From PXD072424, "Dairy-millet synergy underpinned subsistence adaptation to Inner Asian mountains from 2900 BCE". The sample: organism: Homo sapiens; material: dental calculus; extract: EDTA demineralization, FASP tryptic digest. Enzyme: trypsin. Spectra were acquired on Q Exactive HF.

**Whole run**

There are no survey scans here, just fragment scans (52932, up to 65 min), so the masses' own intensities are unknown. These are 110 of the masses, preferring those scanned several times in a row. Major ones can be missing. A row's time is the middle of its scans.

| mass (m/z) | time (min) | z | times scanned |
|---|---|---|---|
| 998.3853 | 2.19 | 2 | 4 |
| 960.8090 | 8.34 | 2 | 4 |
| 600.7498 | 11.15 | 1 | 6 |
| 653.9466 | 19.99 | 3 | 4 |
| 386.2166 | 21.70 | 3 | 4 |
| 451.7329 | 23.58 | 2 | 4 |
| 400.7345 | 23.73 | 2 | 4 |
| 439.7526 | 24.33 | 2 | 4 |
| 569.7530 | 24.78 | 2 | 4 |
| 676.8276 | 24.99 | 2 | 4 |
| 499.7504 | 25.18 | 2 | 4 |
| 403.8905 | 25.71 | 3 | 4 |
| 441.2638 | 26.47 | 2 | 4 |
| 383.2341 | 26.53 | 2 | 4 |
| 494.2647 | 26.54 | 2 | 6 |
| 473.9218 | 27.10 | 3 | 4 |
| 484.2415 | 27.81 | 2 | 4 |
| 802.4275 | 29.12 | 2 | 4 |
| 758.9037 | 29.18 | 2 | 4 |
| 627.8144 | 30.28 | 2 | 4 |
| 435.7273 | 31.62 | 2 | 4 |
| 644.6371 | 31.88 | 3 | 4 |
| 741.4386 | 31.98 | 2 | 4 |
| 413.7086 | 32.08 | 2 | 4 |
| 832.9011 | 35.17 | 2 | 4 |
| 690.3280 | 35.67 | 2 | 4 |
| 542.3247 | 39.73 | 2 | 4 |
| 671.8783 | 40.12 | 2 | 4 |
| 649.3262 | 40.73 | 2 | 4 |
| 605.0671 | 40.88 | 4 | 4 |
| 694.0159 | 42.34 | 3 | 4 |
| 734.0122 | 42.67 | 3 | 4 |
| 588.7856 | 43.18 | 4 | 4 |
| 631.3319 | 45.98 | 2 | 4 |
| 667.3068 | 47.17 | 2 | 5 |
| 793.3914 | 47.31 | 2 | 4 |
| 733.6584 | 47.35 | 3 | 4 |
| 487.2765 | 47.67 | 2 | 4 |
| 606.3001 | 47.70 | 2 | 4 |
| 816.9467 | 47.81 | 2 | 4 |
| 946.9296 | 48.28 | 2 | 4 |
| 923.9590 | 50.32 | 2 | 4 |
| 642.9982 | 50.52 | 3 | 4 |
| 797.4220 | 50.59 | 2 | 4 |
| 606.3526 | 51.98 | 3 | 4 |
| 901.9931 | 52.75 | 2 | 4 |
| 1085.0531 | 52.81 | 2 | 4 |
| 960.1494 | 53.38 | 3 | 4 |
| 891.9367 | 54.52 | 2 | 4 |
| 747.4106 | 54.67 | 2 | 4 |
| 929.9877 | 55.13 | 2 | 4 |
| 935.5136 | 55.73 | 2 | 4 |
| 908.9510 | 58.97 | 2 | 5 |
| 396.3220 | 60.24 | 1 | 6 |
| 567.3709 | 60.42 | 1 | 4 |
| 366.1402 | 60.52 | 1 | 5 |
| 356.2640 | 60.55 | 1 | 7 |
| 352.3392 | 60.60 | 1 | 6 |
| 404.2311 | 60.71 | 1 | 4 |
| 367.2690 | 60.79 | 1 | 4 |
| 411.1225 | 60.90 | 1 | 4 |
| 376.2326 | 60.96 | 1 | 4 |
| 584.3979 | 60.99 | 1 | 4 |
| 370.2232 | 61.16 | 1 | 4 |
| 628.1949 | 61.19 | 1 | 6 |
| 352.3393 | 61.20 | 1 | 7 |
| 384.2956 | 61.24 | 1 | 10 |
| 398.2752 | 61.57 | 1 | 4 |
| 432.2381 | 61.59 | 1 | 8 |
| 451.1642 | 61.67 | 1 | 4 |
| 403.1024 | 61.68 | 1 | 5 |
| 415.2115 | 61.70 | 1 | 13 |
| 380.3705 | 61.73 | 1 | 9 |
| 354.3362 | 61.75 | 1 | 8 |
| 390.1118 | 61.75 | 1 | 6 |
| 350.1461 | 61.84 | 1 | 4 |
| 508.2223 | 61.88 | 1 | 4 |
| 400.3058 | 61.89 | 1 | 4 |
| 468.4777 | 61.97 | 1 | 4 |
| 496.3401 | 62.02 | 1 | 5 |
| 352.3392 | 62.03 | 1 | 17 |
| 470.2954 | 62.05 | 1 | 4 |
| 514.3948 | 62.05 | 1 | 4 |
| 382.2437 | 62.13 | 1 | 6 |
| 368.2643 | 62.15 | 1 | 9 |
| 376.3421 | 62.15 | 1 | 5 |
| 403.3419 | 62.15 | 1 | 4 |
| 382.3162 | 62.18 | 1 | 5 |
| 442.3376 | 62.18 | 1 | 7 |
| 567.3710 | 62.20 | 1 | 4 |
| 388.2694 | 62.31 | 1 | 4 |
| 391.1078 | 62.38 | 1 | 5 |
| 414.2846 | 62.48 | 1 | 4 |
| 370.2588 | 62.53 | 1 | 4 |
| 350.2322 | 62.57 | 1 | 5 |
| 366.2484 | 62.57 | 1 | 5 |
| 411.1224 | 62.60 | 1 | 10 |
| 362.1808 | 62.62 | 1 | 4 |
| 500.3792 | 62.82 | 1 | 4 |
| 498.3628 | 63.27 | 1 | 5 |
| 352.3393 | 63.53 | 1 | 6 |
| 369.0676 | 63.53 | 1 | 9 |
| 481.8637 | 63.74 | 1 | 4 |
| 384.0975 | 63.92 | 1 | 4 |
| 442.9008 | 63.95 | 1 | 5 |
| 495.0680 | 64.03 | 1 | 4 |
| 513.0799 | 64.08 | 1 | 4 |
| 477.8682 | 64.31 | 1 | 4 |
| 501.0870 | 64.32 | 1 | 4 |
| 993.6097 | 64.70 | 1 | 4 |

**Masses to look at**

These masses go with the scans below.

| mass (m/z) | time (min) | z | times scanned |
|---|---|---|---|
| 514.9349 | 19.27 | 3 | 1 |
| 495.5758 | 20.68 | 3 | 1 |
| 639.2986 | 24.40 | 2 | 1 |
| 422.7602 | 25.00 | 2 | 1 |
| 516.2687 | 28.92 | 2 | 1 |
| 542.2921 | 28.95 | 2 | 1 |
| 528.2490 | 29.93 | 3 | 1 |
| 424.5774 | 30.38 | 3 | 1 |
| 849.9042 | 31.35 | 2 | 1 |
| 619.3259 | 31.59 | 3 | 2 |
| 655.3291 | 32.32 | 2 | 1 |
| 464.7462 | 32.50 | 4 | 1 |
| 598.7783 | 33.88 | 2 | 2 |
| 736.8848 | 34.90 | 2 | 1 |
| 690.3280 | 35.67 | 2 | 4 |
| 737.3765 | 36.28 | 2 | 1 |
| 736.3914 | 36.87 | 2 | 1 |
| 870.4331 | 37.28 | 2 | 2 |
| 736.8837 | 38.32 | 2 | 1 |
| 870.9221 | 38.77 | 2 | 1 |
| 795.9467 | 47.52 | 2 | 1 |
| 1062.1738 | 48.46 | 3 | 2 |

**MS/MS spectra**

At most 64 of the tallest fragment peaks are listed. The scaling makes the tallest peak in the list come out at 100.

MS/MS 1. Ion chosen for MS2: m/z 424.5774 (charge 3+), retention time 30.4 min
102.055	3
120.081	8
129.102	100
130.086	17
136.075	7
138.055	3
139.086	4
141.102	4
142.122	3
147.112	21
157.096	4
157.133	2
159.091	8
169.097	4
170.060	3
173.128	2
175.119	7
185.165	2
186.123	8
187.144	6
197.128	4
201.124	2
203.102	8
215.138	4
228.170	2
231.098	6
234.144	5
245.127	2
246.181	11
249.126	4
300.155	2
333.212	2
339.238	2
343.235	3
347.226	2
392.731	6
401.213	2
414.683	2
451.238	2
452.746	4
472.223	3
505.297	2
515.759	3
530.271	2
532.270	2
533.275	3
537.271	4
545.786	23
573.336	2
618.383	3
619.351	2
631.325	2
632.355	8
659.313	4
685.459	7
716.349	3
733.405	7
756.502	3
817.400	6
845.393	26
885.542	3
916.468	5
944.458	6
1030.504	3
Ions assigned: 102.055: Imm-E; 129.102: a2; 130.086: y1-17; 139.086: b2-18; 147.112: y1; 157.096: b2; 234.144: y2; 339.238: internal PLK; 343.235: y6^2; 347.226: y3; 685.459: y6; 756.502: y7; 885.542: y8
Possible identities:
* GVTEEAPLKLSK, probability 99%

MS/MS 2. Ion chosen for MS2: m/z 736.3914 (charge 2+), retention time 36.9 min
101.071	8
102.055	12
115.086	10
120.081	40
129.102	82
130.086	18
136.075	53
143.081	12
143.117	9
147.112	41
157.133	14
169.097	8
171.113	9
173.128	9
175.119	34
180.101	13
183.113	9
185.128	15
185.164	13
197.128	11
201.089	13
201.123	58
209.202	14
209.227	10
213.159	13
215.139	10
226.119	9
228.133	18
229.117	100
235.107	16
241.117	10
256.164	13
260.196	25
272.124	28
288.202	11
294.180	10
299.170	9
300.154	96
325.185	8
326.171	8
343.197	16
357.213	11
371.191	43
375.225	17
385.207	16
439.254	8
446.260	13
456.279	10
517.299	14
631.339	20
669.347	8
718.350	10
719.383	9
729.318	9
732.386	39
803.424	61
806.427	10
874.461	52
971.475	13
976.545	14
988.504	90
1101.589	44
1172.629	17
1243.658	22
Ions assigned: 102.055: Imm-E; 115.086: internal AA-28; 129.102: y1-18; 130.086: y1-17; 143.081: internal AA; 147.112: y1; 157.133: internal AL-28; 185.128: internal AL; 201.123: a2; 228.133: internal LN; 229.117: b2; 256.164: internal AAL; 260.196: y2; 272.124: internal EAA; 299.170: internal ALN; 300.154: b3; 343.197: a4; 357.213: y3-18; 371.191: b4; 375.225: y3; 385.207: internal EAAL; 446.260: y4; 517.299: y5; 631.339: y6; 732.386: y7; 803.424: y8; 874.461: y9; 971.475: y10-17; 988.504: y10; 1101.589: y11; 1172.629: y12; 1243.658: y13
Possible identities:
* VEAALNAATNAADLK, probability 99%

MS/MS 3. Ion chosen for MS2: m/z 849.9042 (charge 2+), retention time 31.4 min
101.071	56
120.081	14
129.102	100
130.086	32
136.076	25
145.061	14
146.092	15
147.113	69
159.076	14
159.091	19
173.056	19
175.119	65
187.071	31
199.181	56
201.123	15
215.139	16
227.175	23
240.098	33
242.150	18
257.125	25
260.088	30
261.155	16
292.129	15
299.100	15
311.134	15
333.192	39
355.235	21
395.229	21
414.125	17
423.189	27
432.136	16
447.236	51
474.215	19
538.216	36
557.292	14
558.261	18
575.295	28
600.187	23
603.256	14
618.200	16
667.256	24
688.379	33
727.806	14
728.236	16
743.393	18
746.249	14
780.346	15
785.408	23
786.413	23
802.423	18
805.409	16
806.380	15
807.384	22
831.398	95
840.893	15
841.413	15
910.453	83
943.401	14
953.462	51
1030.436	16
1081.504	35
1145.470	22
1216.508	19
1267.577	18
Ions assigned: 101.071: Imm-Q; 129.102: y1-18; 130.086: y1-17; 136.076: Imm-Y; 147.113: y1; 199.181: a2; 227.175: b2; 355.235: b3; 423.189: y3; 474.215: y4-64; 538.216: y4; 667.256: y5; 727.806: y12-18^2; 780.346: y6; 840.893: p-18^2; 943.401: y7; 1030.436: y8; 1145.470: y9; 1216.508: y10
Possible identities:
* LIQQAN(deam)SYIEDM(ox)EK, probability 90%

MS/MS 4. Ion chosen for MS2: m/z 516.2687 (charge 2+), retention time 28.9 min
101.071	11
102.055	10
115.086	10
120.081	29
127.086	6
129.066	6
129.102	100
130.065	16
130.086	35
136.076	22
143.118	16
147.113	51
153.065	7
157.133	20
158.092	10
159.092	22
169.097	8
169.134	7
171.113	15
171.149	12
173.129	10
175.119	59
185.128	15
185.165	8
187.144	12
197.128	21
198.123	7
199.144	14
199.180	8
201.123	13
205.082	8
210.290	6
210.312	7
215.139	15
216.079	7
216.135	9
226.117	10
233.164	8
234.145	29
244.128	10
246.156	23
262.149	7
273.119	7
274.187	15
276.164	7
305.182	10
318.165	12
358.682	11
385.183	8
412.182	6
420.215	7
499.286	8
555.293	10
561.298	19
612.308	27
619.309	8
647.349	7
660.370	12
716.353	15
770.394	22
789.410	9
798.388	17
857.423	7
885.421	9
Ions assigned: 102.055: a1; 129.102: y1-18; 130.086: y1-17; 147.113: y1; 215.139: a2; 216.135: y2-18; 234.145: y2; 770.394: a7; 798.388: b7; 857.423: a8; 885.421: b8
Possible identities:
* ELN(deam)IPTESK, probability 80%

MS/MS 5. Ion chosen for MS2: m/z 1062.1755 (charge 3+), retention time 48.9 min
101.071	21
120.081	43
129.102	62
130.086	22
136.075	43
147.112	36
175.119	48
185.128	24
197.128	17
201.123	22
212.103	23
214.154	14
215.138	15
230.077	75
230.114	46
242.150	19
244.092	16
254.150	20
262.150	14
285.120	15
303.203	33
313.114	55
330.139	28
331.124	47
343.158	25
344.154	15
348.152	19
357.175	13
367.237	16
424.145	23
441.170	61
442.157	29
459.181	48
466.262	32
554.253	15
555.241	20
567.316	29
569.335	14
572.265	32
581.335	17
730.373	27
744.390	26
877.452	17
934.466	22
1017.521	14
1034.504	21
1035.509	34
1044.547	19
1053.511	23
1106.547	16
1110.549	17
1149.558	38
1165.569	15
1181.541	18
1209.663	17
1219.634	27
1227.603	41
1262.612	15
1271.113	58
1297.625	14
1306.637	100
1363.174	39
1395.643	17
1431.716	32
Ions assigned: 101.071: Imm-Q; 120.081: Imm-F; 129.102: y1-18; 130.086: y1-17; 136.075: Imm-Y; 147.112: y1; 185.128: internal IA; 201.123: internal VT; 212.103: internal TQ-18; 214.154: internal QI-28; 230.077: b2; 230.114: internal TQ; 242.150: internal QI; 303.203: y3; 313.114: b3-18; 331.124: b3; 344.154: internal NTQ; 357.175: y6-17^2; 441.170: b4-18; 442.157: b4-17; 459.181: b4; 466.262: y4; 554.253: b5-18; 555.241: b5-17; 567.316: y5; 572.265: b5; 730.373: y6; 877.452: y7; 934.466: y8; 1017.521: y9-18; 1034.504: y18^2; 1035.509: y9; 1106.547: y10; 1149.558: y20^2; 1219.634: y11; 1227.603: y22^2; 1262.612: y23-17^2; 1271.113: y23^2; 1297.625: y24-18^2; 1306.637: y24^2; 1363.174: y25^2; 1431.716: y13
Possible identities:
* N(deam)NTQIASGVTETTYRDPDLATGFYTYGVK at M+1, probability 90%

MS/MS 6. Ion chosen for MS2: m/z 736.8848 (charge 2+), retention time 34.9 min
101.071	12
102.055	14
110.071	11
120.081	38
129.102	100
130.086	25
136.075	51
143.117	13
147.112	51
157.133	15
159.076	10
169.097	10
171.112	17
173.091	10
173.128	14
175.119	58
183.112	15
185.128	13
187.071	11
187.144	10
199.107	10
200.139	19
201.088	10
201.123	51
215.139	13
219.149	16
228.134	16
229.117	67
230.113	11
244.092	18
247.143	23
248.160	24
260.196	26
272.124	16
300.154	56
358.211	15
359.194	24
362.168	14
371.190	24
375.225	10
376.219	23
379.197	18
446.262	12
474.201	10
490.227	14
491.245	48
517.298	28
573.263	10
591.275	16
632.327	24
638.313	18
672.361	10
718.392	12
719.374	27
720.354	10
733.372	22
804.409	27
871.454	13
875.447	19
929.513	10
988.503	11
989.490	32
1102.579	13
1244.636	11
Relative to scan 2, the neutral mass is about 0.99 Da heavier. Shared peaks include scan 2's b2, b3, b4, y1, y2, y3, y4 and y5. Shifted by that mass: that scan's y6 to 632.327, y7 to 733.372, y8 to 804.409, y9 to 875.447, y10 to 989.490.
Ions assigned: 102.055: Imm-E; 129.102: y1-18; 130.086: y1-17; 147.112: y1; 201.123: a2; 229.117: b2; 260.196: y2; 272.124: internal EAA; 300.154: b3; 371.190: b4; 375.225: y3; 446.262: y4; 517.298: y5; 632.327: y6; 733.372: y7; 804.409: y8; 875.447: y9; 989.490: y10; 1102.579: y11; 1244.636: y13
Possible identities:
* VEAALNAATN(deam)AADLK, probability 99%

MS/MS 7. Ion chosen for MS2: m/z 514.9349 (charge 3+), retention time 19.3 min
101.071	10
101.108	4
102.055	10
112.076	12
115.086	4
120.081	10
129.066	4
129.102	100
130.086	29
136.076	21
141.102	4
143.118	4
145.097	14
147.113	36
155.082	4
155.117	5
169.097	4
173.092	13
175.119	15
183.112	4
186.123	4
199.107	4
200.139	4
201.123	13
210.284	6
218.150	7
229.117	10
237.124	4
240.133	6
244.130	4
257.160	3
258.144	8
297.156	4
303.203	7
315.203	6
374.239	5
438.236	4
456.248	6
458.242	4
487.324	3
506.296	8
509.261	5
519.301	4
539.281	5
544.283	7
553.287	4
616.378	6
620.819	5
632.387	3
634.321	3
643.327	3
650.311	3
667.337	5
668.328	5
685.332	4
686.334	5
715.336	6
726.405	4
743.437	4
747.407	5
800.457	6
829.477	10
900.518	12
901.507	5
Ions assigned: 101.071: Imm-Q; 101.108: Imm-K; 120.081: Imm-F; 129.102: y1-18; 130.086: y1-17; 136.076: Imm-Y; 147.113: y1; 257.160: y2-18; 258.144: y2-17; 297.156: y5-17^2; 438.236: y3; 458.242: b8-18^2; 509.261: p-17^3; 519.301: internal FRSK; 539.281: y4; 544.283: b10-18^2; 553.287: b10^2; 632.387: b5; 650.311: y6-17; 667.337: y6; 747.407: b6
Possible identities:
* IFRSKDQ(deam)GATYQK, probability 85%
* IFRSKDQGATYQK at M+1, probability 5%
A deamidated peptide is hard to tell from a heavier isotope of the unmodified one.

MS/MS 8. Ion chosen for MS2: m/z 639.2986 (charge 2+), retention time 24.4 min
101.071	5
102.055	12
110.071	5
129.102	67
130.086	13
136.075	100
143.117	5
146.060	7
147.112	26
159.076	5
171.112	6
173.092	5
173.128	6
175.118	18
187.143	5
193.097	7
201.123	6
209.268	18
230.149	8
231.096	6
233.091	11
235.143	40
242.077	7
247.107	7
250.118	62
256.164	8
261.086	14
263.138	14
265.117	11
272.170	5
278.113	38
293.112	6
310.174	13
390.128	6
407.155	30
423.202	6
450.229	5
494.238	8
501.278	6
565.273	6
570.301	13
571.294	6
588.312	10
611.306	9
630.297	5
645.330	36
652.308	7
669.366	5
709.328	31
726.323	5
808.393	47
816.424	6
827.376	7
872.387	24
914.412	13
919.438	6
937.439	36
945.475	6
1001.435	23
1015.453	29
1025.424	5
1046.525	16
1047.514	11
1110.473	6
Ions assigned: 102.055: Imm-E; 129.102: y1-18; 130.086: y1-17; 136.075: Imm-Y; 147.112: y1; 235.143: a2; 263.138: b2; 310.174: y2; 611.306: y5; 630.297: p-18^2; 726.323: y6; 827.376: y7; 914.412: y8; 1015.453: y9
Possible identities:
* VYTSTN(deam)TAEYK, probability 98%

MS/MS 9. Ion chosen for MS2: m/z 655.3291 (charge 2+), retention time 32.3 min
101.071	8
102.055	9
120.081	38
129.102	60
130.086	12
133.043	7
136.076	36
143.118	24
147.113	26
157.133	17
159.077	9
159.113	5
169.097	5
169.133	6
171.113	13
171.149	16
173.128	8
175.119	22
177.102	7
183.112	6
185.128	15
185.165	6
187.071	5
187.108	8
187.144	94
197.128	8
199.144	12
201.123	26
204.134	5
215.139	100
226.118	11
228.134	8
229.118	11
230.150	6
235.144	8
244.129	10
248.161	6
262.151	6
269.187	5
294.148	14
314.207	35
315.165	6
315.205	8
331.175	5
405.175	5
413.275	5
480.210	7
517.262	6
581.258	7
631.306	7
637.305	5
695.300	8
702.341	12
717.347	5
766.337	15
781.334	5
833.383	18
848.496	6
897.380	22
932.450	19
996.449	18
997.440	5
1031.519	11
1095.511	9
Ions assigned: 102.055: Imm-E; 129.102: y1-18; 130.086: y1-17; 147.113: y1; 159.077: internal TG; 171.149: internal VV-28; 187.071: internal GE; 187.144: a2; 197.128: b2-18; 199.144: internal VV; 215.139: b2; 230.150: y2-64; 294.148: y2; 314.207: b3; 405.175: y3-18; 413.275: b4; 480.210: y4; 517.262: y5-64; 581.258: y5; 631.306: y6-64; 695.300: y6; 702.341: y7-64; 766.337: y7; 833.383: y8-64; 897.380: y8; 932.450: y9-64; 996.449: y9; 1031.519: y10-64; 1095.511: y10
Possible identities:
* TLVVMANTGEM(ox)K, probability 99%

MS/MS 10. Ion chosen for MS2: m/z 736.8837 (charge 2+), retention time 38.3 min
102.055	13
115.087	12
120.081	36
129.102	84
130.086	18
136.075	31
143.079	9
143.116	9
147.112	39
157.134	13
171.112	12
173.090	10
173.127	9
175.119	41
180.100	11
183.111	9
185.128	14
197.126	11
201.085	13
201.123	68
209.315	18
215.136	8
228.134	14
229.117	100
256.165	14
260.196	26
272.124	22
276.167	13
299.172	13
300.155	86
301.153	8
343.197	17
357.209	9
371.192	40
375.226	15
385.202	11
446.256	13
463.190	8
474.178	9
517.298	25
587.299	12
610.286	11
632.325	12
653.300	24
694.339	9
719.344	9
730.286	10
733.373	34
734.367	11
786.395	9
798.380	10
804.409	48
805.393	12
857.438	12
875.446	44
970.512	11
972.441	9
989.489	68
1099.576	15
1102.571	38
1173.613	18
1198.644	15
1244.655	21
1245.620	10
Same precursor as scan 6, but 3 min later. Shared peaks include that scan's y5, y6, y7, y8, y9, y10, y11 and y13.
Ions assigned: 102.055: Imm-E; 129.102: y1-18; 130.086: y1-17; 147.112: y1; 157.134: internal AL-28; 173.090: internal AT; 185.128: internal AL; 201.085: internal EA; 201.123: a2; 228.134: internal LN; 229.117: b2; 256.165: internal AAL; 260.196: y2; 272.124: internal EAA; 299.172: internal ALN; 300.155: b3; 343.197: a4; 357.209: y3-18; 371.192: b4; 375.226: y3; 446.256: y4; 517.298: y5; 632.325: y6; 733.373: y7; 786.395: y8-18; 804.409: y8; 857.438: y9-18; 875.446: y9; 989.489: y10; 1102.571: y11; 1173.613: y12; 1244.655: y13
Possible identities:
* VEAALNAATN(deam)AADLK, probability 99%

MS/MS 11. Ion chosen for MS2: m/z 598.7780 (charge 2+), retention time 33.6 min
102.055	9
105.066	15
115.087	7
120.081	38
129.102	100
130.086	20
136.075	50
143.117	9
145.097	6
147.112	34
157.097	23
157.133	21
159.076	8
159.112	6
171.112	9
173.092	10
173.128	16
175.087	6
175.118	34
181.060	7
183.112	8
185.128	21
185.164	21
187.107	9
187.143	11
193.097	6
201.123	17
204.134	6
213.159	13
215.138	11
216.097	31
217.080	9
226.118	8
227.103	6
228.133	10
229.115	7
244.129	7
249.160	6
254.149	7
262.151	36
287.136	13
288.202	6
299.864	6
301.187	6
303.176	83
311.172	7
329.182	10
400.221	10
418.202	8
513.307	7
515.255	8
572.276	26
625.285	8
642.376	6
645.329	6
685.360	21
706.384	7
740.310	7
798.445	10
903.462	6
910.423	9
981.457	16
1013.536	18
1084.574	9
Ions assigned: 120.081: Imm-F; 175.118: y1; 216.097: b2; 262.151: y2; 287.136: b3; 418.202: y7-18^2; 572.276: b6; 625.285: y5; 740.310: y6; 910.423: y8; 981.457: y9
Possible identities:
* SQAGLDFTDSR, probability 95%

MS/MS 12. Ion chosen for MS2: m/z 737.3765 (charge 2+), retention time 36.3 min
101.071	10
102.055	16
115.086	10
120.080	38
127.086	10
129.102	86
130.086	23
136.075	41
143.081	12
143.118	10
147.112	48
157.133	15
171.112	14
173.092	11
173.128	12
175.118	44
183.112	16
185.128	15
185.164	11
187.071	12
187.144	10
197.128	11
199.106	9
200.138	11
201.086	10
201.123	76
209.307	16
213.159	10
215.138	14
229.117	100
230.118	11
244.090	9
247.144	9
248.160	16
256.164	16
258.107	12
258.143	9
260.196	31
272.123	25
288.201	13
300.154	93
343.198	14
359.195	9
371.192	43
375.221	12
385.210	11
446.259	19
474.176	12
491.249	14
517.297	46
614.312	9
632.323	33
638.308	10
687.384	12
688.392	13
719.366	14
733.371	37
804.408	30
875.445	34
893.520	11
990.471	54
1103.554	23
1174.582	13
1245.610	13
Compared with scan 6, this peptide measures about 0.98 Da heavier. The peaks in common include scan 6's y2, y3, y4, y5, y6, y7, y8 and y9. Moved by the same mass: that scan's y10 to 990.471, y11 to 1103.554.
Ions assigned: 102.055: Imm-E; 115.086: internal AA-28; 129.102: y1-18; 130.086: y1-17; 143.081: internal AA; 147.112: y1; 157.133: internal AL-28; 173.092: internal AT; 185.128: internal AL; 187.071: internal N(deam)A; 201.086: internal EA; 201.123: a2; 229.117: b2; 256.164: internal AAL; 258.107: internal N(deam)AA; 260.196: y2; 272.123: internal EAA; 300.154: b3; 343.198: a4; 371.192: b4; 375.221: y3; 385.210: internal EAAL; 446.259: y4; 517.297: y5; 614.312: y6-18; 632.323: y6; 733.371: y7; 804.408: y8; 875.445: y9; 990.471: y10; 1103.554: y11; 1174.582: y12
Possible identities:
* VEAALN(deam)AATN(deam)AADLK, probability 99%

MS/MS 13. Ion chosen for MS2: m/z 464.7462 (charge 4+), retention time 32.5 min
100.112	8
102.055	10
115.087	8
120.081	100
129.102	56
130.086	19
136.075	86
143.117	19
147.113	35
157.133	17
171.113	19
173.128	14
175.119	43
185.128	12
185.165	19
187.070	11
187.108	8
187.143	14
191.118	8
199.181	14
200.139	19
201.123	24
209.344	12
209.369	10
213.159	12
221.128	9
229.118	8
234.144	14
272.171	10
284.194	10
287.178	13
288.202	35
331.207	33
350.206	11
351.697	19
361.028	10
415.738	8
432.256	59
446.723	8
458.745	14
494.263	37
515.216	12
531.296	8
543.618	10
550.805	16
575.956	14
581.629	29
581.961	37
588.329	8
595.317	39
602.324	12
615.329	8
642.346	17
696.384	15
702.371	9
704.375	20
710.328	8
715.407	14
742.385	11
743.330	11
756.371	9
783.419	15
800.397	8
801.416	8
Ions assigned: 102.055: Imm-E; 175.119: y1; 201.123: a2; 229.118: b2; 287.178: y4^2; 351.697: y5^2; 458.745: y7^2; 494.263: y8^2; 550.805: y9^2; 581.629: y14^3; 581.961: y14^3 13C; 615.329: y10^2; 756.371: b6; 800.397: y6-17
Possible identities:
* LN(deam)RQNQ(deam)IAVDEIRER, probability 65%
* LNRQN(deam)Q(deam)IAVDEIRER, probability 10%
* LNRQ(deam)NQ(deam)IAVDEIRER, probability 10%
* LN(deam)RQN(deam)QIAVDEIRER, probability 5%
Positional isomers that this scan does not fully resolve.

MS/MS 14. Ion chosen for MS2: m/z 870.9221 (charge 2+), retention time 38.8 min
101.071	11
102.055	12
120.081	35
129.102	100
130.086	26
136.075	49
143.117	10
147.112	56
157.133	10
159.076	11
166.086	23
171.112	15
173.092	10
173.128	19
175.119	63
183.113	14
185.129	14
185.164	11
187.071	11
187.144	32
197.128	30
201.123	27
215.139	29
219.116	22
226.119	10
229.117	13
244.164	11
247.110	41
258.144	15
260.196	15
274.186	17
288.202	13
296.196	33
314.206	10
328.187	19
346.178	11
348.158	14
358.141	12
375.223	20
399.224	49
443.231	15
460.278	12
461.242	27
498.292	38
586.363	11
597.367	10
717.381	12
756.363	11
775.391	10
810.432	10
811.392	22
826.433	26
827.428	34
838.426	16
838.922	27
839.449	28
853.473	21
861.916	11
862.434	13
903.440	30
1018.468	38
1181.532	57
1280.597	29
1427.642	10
Ions assigned: 101.071: Imm-Q; 102.055: Imm-E; 129.102: y1-18; 130.086: y1-17; 136.075: Imm-Y; 147.112: y1; 187.144: a2; 197.128: b2-18; 215.139: b2; 260.196: y2; 296.196: b3-18; 314.206: b3; 346.178: internal VM(ox)V; 348.158: internal TVM(ox); 443.231: b4-18; 460.278: y4; 461.242: b4; 717.381: y6; 838.922: p-64^2; 861.916: p-18^2; 903.440: y8; 1018.468: y9; 1181.532: y10; 1280.597: y11; 1427.642: y12
Possible identities:
* LTVM(ox)VYN(deam)GEQQ(deam)EAIK, probability 50%
* LTVM(ox)VYN(deam)GEQ(deam)QEAIK, probability 50%
Positional isomers that this scan does not fully resolve.

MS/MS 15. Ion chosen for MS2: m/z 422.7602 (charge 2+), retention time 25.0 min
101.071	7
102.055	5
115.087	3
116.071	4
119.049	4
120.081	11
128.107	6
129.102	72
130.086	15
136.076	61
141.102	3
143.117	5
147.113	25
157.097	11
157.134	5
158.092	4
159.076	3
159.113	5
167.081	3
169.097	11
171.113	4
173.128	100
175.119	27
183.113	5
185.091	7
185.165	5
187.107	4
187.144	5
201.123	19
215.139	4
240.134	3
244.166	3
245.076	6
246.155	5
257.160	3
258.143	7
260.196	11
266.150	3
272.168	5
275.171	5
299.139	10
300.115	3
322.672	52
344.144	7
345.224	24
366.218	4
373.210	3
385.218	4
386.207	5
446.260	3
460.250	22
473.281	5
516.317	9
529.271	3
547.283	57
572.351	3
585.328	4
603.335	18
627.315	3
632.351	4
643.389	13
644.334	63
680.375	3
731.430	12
Ions assigned: 129.102: y1-18; 130.086: y1-17; 147.113: y1; 366.218: y6^2; 585.328: y5-18; 603.335: y5; 731.430: y6
Possible identities:
* IKN(deam)ILDK, probability 20%
* IKN(deam)IIDK, probability 20%
* LSGIVDIK, probability 20%

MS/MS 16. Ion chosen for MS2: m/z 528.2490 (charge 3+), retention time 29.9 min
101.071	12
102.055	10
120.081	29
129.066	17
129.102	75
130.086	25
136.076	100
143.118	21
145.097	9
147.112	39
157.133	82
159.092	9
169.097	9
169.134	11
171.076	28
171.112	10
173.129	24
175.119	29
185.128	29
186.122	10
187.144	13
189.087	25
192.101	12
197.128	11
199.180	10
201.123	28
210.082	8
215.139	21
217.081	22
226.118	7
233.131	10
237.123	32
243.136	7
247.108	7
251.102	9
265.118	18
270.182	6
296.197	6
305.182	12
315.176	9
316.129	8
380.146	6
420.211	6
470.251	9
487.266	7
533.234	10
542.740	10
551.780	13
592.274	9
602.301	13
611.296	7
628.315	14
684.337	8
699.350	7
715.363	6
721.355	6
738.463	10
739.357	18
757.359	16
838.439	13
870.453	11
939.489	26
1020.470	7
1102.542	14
Ions assigned: 129.102: y1-18; 130.086: y1-17; 136.076: Imm-Y; 147.112: y1; 189.087: a2; 217.081: b2; 305.182: y3; 380.146: b3; 420.211: y4; 470.251: y8^2; 551.780: y9^2; 602.301: y10^2; 721.355: y6-18; 838.439: y7; 939.489: y8; 1102.542: y9
Possible identities:
* TDYTYTVYRDGTK, probability 99%

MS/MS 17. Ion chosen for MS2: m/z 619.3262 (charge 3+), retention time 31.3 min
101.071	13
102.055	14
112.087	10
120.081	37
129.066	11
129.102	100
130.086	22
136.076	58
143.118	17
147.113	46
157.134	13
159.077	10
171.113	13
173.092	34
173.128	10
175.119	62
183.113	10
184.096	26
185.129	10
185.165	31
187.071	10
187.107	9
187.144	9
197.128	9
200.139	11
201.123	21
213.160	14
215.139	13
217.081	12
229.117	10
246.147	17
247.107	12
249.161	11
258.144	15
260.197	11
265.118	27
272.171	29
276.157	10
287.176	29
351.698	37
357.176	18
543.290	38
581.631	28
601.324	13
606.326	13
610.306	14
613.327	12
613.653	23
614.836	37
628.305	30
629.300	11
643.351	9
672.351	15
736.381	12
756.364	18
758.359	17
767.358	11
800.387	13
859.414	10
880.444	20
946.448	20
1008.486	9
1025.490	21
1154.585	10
Ions assigned: 101.071: Imm-Q; 102.055: Imm-E; 112.087: Imm-R-17; 175.119: y1; 201.123: a2; 229.117: b2; 287.176: y4^2; 351.698: y5^2; 357.176: internal N(deam)QI; 543.290: y13^3; 581.631: y14^3; 606.326: y10-17^2; 613.327: p-18^3; 613.653: p-17^3; 614.836: y10^2; 628.305: b5; 672.351: y11^2; 736.381: y12^2; 756.364: b6; 800.387: y6-17; 1154.585: b10
Possible identities:
* LN(deam)RQN(deam)QIAVDEIRER, probability 95%

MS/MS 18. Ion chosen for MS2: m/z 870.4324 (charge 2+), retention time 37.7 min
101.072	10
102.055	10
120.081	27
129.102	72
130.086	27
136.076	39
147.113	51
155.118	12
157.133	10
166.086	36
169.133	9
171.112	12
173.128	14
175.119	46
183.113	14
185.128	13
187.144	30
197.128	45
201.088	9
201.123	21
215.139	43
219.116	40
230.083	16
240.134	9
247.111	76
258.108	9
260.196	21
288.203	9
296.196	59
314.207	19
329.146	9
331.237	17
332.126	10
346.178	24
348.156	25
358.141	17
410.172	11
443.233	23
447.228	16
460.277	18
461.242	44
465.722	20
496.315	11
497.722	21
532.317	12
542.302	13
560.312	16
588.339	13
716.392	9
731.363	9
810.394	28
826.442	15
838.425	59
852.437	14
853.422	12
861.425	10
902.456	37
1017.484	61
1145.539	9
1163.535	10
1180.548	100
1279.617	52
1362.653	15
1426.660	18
Ions assigned: 101.072: Imm-Q; 102.055: Imm-E; 129.102: y1-18; 130.086: y1-17; 136.076: Imm-Y; 147.113: y1; 157.133: internal AI-28; 173.128: internal TV-28; 183.113: internal TV-18; 185.128: internal AI; 187.144: a2; 197.128: b2-18; 201.088: internal EA; 201.123: internal TV; 215.139: b2; 219.116: internal VM(ox)-28; 247.111: internal VM(ox); 258.108: internal EQ; 260.196: y2; 296.196: b3-18; 314.207: b3; 329.146: internal QEA; 331.237: y3; 346.178: internal VM(ox)V; 348.156: internal TVM(ox); 410.172: internal M(ox)VY; 443.233: b4-18; 447.228: internal TVM(ox)V; 460.277: y4; 461.242: b4; 496.315: b5-64; 532.317: a5; 542.302: b5-18; 560.312: b5; 588.339: y5; 716.392: y6; 838.425: p-64^2; 861.425: p-18^2; 902.456: y8; 1017.484: y9; 1180.548: y10; 1279.617: y11; 1362.653: y12-64; 1426.660: y12
Possible identities:
* LTVM(ox)VYN(deam)GEQQEAIK, probability 99%

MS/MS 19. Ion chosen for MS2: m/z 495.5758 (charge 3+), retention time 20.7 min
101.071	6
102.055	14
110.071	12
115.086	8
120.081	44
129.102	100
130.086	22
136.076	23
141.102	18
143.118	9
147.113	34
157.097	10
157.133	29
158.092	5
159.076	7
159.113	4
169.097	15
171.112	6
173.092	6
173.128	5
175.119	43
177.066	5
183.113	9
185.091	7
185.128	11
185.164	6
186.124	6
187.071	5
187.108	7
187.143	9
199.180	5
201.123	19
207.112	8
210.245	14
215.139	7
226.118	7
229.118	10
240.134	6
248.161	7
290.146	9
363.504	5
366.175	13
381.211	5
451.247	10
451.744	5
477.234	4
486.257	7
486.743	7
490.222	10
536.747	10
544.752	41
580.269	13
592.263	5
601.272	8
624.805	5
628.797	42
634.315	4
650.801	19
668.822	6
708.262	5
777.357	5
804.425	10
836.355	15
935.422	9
Ions assigned: 102.055: Imm-E; 110.071: Imm-H; 157.133: a2; 158.092: y1-17; 175.119: y1; 185.128: b2; 290.146: y2; 366.175: internal VEH; 486.257: internal VKEE; 536.747: y8^2; 592.263: y9-18^2; 601.272: y9^2; 650.801: y10^2; 708.262: y5; 836.355: y6; 935.422: y7
Possible identities:
* ALVEHVKEEC(cam)DR, probability 99%

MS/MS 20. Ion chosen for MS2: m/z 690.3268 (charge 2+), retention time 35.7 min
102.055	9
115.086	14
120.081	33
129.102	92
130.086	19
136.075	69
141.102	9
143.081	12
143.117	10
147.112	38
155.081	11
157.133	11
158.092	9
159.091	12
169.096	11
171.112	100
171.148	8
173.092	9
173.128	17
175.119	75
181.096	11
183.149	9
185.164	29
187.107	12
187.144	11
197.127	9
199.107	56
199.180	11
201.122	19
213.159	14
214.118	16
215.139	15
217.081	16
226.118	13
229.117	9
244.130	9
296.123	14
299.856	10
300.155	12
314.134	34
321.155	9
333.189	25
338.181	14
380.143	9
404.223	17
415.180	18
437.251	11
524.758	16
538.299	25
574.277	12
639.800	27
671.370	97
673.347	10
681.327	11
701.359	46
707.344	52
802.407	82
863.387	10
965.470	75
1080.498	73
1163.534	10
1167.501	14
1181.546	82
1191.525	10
Ions assigned: 136.075: Imm-Y; 158.092: y1-17; 171.112: a2; 173.128: internal TV-28; 175.119: y1; 181.096: b2-18; 199.107: b2; 201.122: internal TV; 217.081: internal TD; 296.123: internal PTD-18; 300.155: b3; 314.134: internal PTD; 321.155: y2-17; 338.181: y2; 380.143: internal TDY; 415.180: b4; 437.251: y3; 538.299: y4; 639.800: y10^2; 701.359: y5; 802.407: y6; 965.470: y7; 1080.498: y8; 1163.534: y9-18; 1181.546: y9
Possible identities:
* TPTDYTYTVYR, probability 99%

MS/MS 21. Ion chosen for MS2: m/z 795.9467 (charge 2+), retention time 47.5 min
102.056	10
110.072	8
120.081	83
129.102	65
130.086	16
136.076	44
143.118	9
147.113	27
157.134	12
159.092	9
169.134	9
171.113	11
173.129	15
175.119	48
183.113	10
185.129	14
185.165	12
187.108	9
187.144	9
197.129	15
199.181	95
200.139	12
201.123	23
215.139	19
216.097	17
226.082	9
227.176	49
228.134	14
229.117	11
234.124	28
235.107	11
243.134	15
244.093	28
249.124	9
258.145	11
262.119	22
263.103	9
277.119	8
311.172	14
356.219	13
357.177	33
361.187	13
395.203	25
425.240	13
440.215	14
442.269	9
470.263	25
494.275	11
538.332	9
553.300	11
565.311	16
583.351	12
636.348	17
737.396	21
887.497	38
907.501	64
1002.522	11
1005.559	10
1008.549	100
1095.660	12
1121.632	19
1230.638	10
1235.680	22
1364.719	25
Ions assigned: 102.056: Imm-E; 136.076: Imm-Y; 143.118: internal LG-28; 171.113: internal LG; 175.119: y1; 187.144: internal IT-28; 197.129: internal IT-18; 199.181: a2; 200.139: internal NI-28; 215.139: internal IT; 216.097: internal EN-28; 226.082: internal EN-18; 227.176: b2; 228.134: internal NI; 243.134: internal IE; 244.093: internal EN; 356.219: b3; 357.177: internal IEN; 395.203: y3; 442.269: a4; 470.263: b4; 494.275: y4; 565.311: y5; 583.351: b5; 636.348: y6; 737.396: y7; 907.501: y9; 1008.549: y10; 1121.632: y11; 1235.680: y12; 1364.719: y13
Possible identities:
* LIENITLGTAAVGYR, probability 99%

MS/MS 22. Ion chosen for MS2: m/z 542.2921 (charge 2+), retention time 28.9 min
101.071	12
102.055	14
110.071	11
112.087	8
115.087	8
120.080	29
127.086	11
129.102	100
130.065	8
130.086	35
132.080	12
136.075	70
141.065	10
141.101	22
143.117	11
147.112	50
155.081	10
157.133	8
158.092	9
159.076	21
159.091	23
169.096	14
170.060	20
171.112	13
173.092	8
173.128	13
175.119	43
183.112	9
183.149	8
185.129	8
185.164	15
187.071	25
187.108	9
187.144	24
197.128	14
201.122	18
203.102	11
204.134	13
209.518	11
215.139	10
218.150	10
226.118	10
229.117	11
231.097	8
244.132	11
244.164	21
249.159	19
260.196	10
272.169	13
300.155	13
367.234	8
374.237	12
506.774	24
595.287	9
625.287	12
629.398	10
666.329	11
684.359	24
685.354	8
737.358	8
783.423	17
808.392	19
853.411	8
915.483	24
Ions assigned: 102.055: Imm-E; 129.102: y1-18; 130.086: y1-17; 141.101: a2; 147.112: y1; 169.096: b2; 226.118: b3; 260.196: y2; 374.237: y4; 506.774: y11^2; 915.483: y10
Possible identities:
* APGNGEAIGGLK, probability 99%

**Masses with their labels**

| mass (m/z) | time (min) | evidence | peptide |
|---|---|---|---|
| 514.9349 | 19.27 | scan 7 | IFRSKDQ(deam)GATYQK |
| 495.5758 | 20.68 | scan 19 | ALVEHVKEEC(cam)DR |
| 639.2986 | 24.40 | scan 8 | VYTSTN(deam)TAEYK |
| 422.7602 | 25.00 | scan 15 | IKN(deam)ILDK (only a guess) |
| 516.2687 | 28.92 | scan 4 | ELN(deam)IPTESK (uncertain) |
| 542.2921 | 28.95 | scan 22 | APGNGEAIGGLK |
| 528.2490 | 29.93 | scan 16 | TDYTYTVYRDGTK |
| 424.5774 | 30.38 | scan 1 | GVTEEAPLKLSK |
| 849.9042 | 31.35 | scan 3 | LIQQAN(deam)SYIEDM(ox)EK |
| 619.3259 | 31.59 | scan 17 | LN(deam)RQN(deam)QIAVDEIRER |
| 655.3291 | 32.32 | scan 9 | TLVVMANTGEM(ox)K |
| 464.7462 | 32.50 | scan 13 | LN(deam)RQNQ(deam)IAVDEIRER (site uncertain) |
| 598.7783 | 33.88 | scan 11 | SQAGLDFTDSR |
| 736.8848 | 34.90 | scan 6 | VEAALNAATN(deam)AADLK |
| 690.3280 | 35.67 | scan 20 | TPTDYTYTVYR |
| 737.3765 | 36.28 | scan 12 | VEAALN(deam)AATN(deam)AADLK |
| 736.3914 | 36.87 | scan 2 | VEAALNAATNAADLK |
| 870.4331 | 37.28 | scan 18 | LTVM(ox)VYN(deam)GEQQEAIK |
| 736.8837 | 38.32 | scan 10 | VEAALNAATN(deam)AADLK |
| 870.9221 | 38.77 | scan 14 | LTVM(ox)VYN(deam)GEQQ(deam)EAIK (site uncertain) |
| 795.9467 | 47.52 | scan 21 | LIENITLGTAAVGYR |
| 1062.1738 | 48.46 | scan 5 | N(deam)NTQIASGVTETTYRDPDLATGFYTYGVK at M+1 |